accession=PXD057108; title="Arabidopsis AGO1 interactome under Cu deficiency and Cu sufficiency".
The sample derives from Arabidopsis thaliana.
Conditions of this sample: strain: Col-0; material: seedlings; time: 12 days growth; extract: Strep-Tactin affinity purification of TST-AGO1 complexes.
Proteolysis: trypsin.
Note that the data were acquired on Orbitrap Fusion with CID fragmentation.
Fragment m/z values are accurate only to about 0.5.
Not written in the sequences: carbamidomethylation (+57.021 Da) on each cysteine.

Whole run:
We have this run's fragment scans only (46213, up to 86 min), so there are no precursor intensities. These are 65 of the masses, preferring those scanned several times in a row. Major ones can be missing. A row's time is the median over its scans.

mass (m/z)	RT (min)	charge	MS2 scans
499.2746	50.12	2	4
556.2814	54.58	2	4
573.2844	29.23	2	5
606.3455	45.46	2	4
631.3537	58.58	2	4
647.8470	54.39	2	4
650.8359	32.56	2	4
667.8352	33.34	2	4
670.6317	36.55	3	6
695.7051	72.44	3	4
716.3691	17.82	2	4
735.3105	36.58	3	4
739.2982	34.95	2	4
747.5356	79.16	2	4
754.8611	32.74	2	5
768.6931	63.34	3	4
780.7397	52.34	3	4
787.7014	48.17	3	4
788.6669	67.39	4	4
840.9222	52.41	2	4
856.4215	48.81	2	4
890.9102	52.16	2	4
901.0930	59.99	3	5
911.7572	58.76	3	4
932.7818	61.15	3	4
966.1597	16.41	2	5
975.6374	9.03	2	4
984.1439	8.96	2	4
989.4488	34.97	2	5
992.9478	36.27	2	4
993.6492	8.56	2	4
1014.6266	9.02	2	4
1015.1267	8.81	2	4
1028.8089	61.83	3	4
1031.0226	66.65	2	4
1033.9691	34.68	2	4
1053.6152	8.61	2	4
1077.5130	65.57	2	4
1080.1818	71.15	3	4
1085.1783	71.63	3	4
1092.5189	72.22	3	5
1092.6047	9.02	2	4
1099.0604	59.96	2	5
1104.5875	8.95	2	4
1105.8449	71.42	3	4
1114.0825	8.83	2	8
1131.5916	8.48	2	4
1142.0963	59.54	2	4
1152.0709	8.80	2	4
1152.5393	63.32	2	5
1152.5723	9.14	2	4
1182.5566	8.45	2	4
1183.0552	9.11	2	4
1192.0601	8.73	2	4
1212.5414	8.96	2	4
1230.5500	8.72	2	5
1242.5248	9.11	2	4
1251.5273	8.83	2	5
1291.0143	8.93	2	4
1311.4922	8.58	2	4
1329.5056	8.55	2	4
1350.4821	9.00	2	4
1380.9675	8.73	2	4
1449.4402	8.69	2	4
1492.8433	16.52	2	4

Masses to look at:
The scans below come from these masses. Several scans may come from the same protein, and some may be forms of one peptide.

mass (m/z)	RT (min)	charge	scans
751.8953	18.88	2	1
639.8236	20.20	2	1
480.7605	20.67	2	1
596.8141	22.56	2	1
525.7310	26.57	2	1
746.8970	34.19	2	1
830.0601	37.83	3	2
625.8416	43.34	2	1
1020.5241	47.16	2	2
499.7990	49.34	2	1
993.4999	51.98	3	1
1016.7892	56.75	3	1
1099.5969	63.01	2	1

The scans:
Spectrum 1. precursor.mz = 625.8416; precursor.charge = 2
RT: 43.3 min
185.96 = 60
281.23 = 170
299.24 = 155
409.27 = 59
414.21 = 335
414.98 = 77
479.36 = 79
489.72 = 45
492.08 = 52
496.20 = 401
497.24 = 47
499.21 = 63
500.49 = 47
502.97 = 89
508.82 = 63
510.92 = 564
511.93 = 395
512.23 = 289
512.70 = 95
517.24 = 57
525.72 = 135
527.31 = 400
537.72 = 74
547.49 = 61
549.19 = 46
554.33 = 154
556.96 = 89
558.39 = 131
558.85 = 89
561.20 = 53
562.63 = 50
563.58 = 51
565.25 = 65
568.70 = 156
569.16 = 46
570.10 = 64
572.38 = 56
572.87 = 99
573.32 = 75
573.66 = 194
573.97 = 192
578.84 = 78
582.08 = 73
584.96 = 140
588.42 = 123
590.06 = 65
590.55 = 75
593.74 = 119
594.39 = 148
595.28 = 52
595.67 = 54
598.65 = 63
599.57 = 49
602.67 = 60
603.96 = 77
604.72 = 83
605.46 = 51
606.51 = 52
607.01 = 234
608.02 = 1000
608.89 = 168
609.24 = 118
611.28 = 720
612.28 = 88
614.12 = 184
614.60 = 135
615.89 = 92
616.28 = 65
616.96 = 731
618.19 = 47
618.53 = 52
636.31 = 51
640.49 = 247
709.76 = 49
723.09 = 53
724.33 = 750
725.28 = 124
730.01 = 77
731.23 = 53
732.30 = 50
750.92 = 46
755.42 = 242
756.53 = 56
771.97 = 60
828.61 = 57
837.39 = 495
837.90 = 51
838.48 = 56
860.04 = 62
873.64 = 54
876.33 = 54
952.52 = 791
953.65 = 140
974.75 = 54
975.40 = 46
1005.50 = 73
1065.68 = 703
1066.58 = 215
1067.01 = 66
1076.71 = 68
Peptide candidates:
* GKIDLIDSYAR (secure, 99%)
Fragment ions: 281.23 -> b3-H2O; 299.24 -> b3; 409.27 -> y3; 414.21 -> b4; 496.20 -> y4; 497.24 -> y4 M+1; 527.31 -> b5; 611.28 -> y5; 612.28 -> y5 M+1; 616.96 -> prec-H2O 2+; 640.49 -> b6; 724.33 -> y6; 725.28 -> y6 M+1; 755.42 -> b7; 756.53 -> b7 M+1; 837.39 -> y7; 952.52 -> y8; 953.65 -> y8 M+1; 1005.50 -> b9; 1065.68 -> y9; 1066.58 -> y9 M+1

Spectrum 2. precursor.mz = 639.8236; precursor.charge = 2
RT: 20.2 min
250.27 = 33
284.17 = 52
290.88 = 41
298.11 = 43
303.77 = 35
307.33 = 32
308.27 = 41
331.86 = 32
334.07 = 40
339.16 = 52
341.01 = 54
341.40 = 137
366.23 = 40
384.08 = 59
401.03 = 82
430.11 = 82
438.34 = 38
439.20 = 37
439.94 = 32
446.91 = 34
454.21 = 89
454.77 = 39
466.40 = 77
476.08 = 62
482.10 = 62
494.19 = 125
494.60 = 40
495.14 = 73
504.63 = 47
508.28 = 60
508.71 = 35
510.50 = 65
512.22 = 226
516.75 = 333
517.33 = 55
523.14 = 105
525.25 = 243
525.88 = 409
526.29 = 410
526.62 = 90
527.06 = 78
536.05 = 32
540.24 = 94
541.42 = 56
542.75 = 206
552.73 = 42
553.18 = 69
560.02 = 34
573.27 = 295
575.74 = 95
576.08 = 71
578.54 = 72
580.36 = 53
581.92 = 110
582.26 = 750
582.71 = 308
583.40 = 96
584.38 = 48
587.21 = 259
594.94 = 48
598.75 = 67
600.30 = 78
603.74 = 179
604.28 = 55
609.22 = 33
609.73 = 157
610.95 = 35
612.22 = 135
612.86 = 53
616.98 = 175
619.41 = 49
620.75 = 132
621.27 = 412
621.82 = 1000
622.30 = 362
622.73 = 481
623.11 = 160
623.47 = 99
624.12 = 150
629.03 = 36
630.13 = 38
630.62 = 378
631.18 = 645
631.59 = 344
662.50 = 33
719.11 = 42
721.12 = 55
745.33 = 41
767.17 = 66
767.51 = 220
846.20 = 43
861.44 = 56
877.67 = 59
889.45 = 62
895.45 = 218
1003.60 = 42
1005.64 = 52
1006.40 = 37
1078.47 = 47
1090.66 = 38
Peptide candidates:
* DMHQKVEHVR (secure, 99%)
Fragment ions: 366.23 -> b3-H2O; 384.08 -> b3; 494.19 -> b4-H2O; 512.22 -> b4; 516.75 -> y8 2+; 540.24 -> y4; 582.26 -> y9 2+; 631.18 -> prec-H2O 2+; 767.51 -> y6; 895.45 -> y7

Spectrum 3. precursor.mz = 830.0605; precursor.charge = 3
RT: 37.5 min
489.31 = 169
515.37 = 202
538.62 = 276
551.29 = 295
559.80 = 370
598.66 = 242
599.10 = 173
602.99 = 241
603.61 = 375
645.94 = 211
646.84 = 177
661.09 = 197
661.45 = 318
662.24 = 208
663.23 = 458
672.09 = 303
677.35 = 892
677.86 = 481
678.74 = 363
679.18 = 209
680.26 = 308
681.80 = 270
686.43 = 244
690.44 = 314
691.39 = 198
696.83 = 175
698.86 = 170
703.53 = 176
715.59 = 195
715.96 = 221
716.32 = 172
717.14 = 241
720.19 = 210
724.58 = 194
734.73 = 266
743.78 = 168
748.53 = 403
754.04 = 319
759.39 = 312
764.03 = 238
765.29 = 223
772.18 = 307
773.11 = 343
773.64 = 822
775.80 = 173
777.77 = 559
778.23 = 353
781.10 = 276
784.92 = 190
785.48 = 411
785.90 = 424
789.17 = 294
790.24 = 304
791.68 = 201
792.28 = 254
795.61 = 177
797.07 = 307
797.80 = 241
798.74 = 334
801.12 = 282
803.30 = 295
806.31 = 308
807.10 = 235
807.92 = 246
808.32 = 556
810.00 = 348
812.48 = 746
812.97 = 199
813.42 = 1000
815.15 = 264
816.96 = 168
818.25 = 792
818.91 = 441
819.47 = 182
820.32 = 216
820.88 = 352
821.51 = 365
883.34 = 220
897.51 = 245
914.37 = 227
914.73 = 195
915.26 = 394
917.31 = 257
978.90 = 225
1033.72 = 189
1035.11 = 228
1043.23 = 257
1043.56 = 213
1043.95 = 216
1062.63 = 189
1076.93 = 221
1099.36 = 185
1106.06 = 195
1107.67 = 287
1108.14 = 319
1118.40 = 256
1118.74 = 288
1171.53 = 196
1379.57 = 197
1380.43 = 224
Peptide candidates:
* VFHLAGNNQQGGFGGSQQQ[+0.9840]QEQK (uncertain, 55%)
* VFHLAGNNQQGGFGGSQQQQ[+0.9840]EQK (outside chance, 25%)
* VFHLAGNNQQGGFGGSQQ[+0.9840]QQEQK (outside chance, 10%)
* VFHLAGNNQQGGFGGSQQQQEQ[+0.9840]K (outside chance, 5%)
The peaks do not settle the modification site.
Fragment ions for the first candidate: 661.45 -> y5; 690.44 -> y13 2+; 818.25 -> y15 2+; 914.37 -> b18 2+; 917.31 -> y7; 978.90 -> b19 2+; 1043.23 -> b20 2+; 1107.67 -> b21 2+; 1118.40 -> y10; 1171.53 -> b22 2+; 1379.57 -> y13

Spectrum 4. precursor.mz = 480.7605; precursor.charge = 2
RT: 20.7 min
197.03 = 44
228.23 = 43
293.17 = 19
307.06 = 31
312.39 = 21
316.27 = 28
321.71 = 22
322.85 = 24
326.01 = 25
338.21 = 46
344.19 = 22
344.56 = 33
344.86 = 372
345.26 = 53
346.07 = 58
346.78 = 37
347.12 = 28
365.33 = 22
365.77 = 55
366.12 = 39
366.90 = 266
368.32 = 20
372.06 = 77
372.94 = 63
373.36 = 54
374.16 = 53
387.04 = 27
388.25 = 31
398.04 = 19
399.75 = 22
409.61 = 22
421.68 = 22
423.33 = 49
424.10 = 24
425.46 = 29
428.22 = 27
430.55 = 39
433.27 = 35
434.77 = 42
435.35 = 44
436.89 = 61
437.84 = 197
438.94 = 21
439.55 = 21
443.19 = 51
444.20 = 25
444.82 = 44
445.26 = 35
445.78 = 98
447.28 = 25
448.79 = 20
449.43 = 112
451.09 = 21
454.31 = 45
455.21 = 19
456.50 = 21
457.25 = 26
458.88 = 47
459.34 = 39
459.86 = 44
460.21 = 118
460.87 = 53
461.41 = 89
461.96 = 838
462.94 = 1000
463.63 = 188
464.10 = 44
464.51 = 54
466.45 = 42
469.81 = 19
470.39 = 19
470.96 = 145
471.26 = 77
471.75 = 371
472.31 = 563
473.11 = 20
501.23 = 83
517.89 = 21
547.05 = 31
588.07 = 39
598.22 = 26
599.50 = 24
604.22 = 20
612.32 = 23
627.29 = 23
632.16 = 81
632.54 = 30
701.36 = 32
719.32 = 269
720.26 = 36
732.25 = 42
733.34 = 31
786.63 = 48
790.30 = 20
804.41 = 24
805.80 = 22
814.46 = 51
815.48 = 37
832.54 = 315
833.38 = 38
Peptide candidates: not identified

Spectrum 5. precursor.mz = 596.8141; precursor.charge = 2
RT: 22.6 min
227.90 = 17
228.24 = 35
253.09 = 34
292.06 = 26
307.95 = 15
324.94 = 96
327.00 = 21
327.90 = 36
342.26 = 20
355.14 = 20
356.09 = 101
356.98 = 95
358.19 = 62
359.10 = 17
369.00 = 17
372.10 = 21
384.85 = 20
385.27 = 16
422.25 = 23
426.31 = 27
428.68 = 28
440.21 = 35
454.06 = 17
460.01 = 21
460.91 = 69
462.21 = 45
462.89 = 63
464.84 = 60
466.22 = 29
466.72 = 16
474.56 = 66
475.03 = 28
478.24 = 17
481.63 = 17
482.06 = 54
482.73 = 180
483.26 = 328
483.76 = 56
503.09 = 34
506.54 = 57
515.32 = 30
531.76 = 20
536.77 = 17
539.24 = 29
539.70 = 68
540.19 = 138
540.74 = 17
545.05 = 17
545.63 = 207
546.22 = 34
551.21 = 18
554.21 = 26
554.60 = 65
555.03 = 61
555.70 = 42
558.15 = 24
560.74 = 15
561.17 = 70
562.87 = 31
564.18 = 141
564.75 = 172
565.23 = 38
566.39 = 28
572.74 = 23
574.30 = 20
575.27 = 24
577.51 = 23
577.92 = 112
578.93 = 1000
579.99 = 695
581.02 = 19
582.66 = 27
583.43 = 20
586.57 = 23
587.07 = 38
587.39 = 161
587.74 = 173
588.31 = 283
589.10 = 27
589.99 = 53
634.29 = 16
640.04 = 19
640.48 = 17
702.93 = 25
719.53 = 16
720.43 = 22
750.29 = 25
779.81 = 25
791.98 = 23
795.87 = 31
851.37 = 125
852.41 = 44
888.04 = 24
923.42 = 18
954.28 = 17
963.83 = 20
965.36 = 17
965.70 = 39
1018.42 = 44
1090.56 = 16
Peptide candidates:
* INNPNSLQHR (secure, 98%)
Fragment ions: 228.24 -> b2; 324.94 -> b3-NH3; 342.26 -> b3; 440.21 -> y3; 483.26 -> y8 2+; 540.19 -> y9 2+; 587.74 -> prec-H2O 2+; 851.37 -> y7; 852.41 -> y7 M+1; 1018.42 -> b9

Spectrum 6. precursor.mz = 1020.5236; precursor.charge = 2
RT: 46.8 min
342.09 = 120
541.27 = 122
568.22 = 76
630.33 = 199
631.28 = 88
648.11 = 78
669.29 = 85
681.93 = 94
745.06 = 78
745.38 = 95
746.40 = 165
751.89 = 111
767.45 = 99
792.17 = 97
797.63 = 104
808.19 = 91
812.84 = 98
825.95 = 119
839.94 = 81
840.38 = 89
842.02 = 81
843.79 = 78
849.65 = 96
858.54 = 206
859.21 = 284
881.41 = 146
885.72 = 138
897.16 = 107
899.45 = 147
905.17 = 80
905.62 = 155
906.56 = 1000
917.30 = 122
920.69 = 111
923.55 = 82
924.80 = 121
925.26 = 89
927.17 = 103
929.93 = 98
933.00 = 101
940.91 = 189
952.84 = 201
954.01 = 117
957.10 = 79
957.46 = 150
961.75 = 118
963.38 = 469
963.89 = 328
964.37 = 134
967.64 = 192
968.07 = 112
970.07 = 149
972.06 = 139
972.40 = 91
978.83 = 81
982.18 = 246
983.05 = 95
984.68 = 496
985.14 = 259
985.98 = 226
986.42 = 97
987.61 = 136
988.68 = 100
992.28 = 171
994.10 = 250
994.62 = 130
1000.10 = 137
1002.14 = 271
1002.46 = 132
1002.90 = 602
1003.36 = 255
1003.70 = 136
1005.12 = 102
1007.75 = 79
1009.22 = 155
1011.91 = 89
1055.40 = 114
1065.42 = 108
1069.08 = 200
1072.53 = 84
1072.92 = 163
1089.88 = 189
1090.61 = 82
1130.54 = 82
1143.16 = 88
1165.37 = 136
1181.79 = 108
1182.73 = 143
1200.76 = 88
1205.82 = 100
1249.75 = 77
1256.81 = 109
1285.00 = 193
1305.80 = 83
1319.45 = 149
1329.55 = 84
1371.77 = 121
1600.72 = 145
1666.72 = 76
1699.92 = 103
Peptide candidates:
* IQVVNDNGQN[+0.9840]VLDQQVQK (uncertain, 60%)
* IQVVNDN[+0.9840]GQNVLDQQVQK (outside chance, 20%)
* other (outside chance, 20%)
The peaks do not settle the modification site.
Fragment ions for the first candidate: 630.33 -> y5; 631.28 -> y5 M+1; 669.29 -> b6; 745.38 -> y6; 840.38 -> b8; 858.54 -> y7; 957.46 -> y8; 963.89 -> y17 2+; 1011.91 -> prec-H2O 2+; 1072.53 -> y9; 1182.73 -> b11 or y10-H2O; 1200.76 -> y10; 1371.77 -> y12; 1600.72 -> y14; 1666.72 -> b15; 1699.92 -> y15

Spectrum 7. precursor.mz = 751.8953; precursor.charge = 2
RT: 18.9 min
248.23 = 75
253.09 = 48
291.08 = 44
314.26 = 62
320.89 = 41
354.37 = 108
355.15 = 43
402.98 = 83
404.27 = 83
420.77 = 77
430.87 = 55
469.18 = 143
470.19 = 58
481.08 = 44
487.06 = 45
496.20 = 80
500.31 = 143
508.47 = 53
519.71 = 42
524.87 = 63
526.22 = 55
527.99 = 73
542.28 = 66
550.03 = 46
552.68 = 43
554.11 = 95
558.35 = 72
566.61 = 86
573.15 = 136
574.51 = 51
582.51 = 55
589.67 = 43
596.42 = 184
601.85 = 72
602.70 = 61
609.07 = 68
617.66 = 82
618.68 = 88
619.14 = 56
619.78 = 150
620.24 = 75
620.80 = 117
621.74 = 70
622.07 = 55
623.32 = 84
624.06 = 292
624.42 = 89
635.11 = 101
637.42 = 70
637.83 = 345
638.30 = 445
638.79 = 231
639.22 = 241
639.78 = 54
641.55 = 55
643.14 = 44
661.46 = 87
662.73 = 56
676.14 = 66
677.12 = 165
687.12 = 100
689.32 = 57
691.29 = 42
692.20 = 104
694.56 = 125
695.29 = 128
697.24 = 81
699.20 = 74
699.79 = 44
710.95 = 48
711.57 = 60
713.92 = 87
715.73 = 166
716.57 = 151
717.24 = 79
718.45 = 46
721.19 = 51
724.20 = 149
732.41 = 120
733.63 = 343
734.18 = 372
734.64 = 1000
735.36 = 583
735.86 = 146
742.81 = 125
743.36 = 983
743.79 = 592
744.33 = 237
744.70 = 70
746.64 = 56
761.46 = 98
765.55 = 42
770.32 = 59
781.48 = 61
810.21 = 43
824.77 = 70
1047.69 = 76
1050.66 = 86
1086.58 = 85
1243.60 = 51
Peptide candidates:
* QGSDASAVATDKKPK (uncertain, 55%)
* other (uncertain, 45%)
Fragment ions: 354.37 -> y3-H2O; 500.31 -> y4; 566.61 -> b12 2+; 743.36 -> prec-H2O 2+

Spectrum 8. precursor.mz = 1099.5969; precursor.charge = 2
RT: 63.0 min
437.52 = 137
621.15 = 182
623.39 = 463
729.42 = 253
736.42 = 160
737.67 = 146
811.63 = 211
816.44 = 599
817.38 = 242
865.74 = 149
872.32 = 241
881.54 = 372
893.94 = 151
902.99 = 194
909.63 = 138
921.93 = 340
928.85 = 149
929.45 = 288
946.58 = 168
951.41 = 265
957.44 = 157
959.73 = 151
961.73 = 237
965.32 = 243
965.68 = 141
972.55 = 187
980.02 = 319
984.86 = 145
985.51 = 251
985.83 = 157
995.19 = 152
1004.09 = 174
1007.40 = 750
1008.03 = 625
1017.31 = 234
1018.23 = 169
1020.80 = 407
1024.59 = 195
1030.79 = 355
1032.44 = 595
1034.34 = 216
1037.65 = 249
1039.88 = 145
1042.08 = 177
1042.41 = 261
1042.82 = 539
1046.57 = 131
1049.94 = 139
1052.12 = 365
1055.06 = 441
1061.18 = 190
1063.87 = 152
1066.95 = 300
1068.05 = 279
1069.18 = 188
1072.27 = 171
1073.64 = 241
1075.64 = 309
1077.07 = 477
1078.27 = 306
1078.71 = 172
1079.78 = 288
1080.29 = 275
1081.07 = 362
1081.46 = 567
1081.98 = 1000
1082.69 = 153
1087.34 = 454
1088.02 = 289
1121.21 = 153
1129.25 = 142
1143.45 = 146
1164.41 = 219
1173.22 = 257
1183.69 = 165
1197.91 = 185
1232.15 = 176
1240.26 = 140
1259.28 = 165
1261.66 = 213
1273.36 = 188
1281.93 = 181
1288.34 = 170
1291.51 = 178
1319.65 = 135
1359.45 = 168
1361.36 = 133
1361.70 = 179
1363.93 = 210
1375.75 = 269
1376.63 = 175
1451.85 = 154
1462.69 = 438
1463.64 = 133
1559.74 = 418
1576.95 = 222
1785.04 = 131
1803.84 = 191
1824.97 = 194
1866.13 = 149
Peptide candidates:
* ALPLEVISNGFQISPEEARK (secure, 99%)
Fragment ions: 623.39 -> b6; 729.42 -> y6; 736.42 -> b7; 816.44 -> y7; 817.38 -> y7 M+1; 909.63 -> a9; 929.45 -> y8; 1007.40 -> y18 2+; 1261.66 -> y11; 1375.75 -> y12; 1376.63 -> y12 M+1; 1451.85 -> b14-H2O; 1462.69 -> y13; 1463.64 -> y13 M+1; 1803.84 -> y16; 1824.97 -> b17

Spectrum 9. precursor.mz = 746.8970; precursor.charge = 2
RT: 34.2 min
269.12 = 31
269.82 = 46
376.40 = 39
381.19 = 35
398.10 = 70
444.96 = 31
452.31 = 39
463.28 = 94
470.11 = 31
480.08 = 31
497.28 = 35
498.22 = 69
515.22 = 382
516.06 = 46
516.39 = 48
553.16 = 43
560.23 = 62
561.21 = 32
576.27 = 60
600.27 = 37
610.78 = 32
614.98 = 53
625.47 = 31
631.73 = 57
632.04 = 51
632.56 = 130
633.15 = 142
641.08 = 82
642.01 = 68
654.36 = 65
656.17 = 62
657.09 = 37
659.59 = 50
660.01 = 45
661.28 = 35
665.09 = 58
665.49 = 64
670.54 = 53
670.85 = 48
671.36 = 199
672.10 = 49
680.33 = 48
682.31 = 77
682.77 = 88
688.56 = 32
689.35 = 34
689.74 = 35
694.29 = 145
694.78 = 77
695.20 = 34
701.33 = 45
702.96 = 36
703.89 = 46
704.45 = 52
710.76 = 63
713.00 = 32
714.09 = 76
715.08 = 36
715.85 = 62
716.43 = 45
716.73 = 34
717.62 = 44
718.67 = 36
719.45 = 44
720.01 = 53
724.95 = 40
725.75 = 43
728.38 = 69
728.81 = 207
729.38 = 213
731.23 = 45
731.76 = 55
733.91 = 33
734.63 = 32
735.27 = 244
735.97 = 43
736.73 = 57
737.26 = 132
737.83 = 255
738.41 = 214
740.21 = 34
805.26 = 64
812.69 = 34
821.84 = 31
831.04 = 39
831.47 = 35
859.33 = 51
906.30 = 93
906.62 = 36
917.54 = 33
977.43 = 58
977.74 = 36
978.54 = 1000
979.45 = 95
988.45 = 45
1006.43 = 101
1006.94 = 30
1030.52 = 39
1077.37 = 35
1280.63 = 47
Peptide candidates:
* LVSSEATTQLSTQK (secure, 99%)
Fragment ions: 463.28 -> y4; 498.22 -> b5-H2O; 576.27 -> y5; 641.08 -> y12 2+; 704.45 -> y6; 737.83 -> prec-H2O 2+; 906.30 -> y8; 917.54 -> b9; 977.43 -> y9; 1030.52 -> b10; 1280.63 -> y12

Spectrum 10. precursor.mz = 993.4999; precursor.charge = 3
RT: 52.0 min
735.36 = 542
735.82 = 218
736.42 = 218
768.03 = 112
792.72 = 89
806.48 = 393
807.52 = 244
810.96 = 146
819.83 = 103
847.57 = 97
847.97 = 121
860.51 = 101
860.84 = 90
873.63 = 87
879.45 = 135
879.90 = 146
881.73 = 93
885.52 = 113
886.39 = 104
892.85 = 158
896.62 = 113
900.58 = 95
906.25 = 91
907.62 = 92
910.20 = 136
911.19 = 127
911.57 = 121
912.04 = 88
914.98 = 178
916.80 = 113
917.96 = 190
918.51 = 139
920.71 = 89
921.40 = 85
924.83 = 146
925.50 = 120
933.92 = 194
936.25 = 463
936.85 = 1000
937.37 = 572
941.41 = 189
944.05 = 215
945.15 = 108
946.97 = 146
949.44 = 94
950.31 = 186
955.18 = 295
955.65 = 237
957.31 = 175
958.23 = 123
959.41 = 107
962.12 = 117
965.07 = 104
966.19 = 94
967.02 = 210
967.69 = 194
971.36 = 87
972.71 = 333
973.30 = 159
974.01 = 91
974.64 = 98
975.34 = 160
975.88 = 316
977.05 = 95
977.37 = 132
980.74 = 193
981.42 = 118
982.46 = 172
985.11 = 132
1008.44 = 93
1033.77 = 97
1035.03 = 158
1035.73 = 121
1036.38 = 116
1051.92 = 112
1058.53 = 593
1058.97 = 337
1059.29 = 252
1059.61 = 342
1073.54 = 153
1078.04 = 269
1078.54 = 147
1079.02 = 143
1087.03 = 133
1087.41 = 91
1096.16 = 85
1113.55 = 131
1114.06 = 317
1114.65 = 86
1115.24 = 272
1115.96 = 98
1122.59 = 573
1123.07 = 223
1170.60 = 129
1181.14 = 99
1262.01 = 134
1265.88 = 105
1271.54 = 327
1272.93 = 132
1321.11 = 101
Peptide candidates:
* FATETAELPAQEGERVTIASAAPSNVYR (probable, 90%)
Fragment ions: 735.36 -> y6; 806.48 -> y7; 807.52 -> y7 M+1; 972.71 -> b18 2+; 974.64 -> y18 2+; 1058.53 -> y20 2+; 1122.59 -> b22 2+; 1265.88 -> y24 2+; 1271.54 -> b25 2+ or b12-NH3

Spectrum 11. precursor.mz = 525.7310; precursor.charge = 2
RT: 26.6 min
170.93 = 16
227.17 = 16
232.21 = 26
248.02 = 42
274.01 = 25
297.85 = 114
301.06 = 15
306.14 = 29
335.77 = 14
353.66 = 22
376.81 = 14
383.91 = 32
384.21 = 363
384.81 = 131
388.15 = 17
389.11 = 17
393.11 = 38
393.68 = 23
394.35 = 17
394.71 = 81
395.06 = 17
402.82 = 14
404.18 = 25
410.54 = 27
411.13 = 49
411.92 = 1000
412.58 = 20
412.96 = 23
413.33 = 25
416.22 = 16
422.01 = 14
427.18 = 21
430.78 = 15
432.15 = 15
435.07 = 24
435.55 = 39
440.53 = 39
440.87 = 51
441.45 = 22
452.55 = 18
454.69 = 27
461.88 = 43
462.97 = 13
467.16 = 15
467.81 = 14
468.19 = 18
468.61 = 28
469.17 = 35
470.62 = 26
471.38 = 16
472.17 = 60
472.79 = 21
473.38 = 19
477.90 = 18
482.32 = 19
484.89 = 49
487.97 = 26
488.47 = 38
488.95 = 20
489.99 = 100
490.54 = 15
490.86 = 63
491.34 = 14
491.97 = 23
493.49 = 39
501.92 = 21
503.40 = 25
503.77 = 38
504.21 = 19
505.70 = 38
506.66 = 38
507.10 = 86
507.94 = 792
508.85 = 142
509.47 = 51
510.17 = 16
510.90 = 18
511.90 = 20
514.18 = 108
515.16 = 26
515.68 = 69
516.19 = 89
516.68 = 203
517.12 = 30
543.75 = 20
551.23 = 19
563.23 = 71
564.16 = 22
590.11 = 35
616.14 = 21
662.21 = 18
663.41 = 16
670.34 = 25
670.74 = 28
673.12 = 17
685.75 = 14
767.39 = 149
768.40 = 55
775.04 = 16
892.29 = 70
Peptide candidates:
* ASDDVQEMR (probable, 90%)
Fragment ions: 274.01 -> b3; 306.14 -> y2; 435.07 -> y3; 516.68 -> prec-H2O 2+; 563.23 -> y4; 564.16 -> y4 M+1; 616.14 -> b6; 892.29 -> y7

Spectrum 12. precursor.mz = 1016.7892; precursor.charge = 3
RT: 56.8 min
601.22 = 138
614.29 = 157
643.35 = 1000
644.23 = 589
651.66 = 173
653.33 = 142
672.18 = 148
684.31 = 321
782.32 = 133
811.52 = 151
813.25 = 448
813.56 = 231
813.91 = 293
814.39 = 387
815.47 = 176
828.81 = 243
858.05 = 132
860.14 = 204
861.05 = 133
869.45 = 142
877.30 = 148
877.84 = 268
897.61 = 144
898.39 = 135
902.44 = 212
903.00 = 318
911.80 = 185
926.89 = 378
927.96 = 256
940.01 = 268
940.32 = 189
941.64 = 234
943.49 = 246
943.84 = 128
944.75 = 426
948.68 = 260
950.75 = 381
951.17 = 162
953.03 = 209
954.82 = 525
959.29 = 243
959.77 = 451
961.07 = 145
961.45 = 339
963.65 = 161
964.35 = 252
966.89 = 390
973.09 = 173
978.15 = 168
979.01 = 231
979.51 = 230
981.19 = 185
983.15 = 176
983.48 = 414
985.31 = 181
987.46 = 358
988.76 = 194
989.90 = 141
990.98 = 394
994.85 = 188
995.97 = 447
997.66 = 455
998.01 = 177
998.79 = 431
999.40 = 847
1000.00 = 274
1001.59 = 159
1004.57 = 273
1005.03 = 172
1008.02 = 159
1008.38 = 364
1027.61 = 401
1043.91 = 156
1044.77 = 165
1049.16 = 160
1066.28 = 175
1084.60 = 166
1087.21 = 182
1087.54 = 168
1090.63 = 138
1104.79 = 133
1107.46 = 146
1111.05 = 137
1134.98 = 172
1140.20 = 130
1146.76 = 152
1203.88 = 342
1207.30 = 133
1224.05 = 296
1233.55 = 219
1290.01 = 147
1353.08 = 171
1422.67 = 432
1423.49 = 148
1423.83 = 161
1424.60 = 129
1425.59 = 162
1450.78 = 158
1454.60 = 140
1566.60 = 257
Peptide candidates:
* VVPGCAETFMDSQPMQGQ[+0.9840]QQGQPWQGR (outside chance, 25%)
* VVPGCAETFMDSQPMQ[+0.9840]GQQQGQPWQGR (outside chance, 20%)
* VVPGCAETFMDSQ[+0.9840]PMQGQQQGQPWQGR (outside chance, 15%)
* other (uncertain, 40%)
The peaks do not settle the modification site.
Fragment ions for the first candidate: 643.35 -> y5; 813.91 -> y14 2+; 877.84 -> y15 2+; 943.49 -> b9-H2O; 961.45 -> b9; 979.01 -> y17 2+; 983.15 -> b18 2+; 1044.77 -> y18 2+; 1084.60 -> y9; 1111.05 -> b20 2+; 1203.88 -> b22 2+; 1422.67 -> b13; 1423.49 -> b13 M+1; 1425.59 -> y25 2+

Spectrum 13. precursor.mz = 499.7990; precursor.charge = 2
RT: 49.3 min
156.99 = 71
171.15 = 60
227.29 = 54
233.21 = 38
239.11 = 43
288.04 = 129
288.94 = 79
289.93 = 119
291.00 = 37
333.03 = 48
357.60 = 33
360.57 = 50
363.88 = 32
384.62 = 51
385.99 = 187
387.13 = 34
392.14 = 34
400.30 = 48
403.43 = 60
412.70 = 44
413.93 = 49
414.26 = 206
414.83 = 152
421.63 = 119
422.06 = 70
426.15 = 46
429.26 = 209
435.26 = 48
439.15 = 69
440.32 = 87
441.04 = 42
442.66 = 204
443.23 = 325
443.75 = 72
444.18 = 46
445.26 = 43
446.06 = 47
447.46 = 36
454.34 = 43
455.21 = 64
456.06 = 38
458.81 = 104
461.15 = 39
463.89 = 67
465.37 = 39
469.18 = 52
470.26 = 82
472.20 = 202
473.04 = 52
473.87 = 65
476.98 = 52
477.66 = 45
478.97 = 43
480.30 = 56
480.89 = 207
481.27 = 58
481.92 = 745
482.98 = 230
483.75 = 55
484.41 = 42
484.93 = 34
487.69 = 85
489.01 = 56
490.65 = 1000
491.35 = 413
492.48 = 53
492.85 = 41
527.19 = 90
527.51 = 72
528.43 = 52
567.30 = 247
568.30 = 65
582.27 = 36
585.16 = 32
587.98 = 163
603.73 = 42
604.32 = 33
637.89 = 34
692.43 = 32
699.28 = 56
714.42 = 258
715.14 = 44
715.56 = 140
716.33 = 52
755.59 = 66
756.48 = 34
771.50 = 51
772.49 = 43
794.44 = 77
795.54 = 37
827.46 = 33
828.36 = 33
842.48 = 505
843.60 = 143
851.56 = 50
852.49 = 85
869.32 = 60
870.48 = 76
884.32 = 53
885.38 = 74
Peptide candidates: unassigned

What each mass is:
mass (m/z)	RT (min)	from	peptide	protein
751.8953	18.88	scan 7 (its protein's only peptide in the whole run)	QGSDASAVATDKKPK (uncertain)	ndhS, if the peptide is right (rests on one peptide)
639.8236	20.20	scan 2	DMHQKVEHVR	CRC
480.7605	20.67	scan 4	unknown	-
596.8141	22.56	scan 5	INNPNSLQHR	T2E22.5
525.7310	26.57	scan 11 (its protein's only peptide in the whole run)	ASDDVQEMR	hypothetical protein (A0A7G2F653) (rests on one peptide)
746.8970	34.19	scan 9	LVSSEATTQLSTQK	T2E22.5
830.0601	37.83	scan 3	VFHLAGNNQQGGFGGSQQQ[+0.9840]QEQK (site uncertain)	CRC
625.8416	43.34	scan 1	GKIDLIDSYAR	Pentatricopeptide repeat (PPR) superfamily protein (Q8VYZ8)
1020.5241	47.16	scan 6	IQVVNDNGQN[+0.9840]VLDQQVQK (site uncertain)	CRC
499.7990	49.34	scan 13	unknown	-
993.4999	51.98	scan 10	FATETAELPAQEGERVTIASAAPSNVYR	Pentatricopeptide repeat (PPR) superfamily protein (Q8VYZ8)
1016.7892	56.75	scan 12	VVPGCAETFMDSQPMQGQ[+0.9840]QQGQPWQGR (only a guess)	CRC, if the peptide is right
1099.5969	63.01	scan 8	ALPLEVISNGFQISPEEARK	CRC

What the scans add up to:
- Scans 1 and 10: 2 peptides of Pentatricopeptide repeat (PPR) superfamily protein (At1g64430, Q8VYZ8). These scans cover residues 283-310 and 487-497 of its 559 residues.
- Scans 2, 3, 6 and 8: 4 peptides of 12S seed storage protein CRC (CRC, Q96318). These scans cover residues 191-200, 244-266, 414-431 and 477-496 of its 524 residues. Scan 12 may belong here too.
- Scans 5 and 9: 2 peptides of Uncharacterized protein T2E22.5 (T2E22.5, Q9C7B4). These scans cover residues 390-399 and 460-473 of its 674 residues.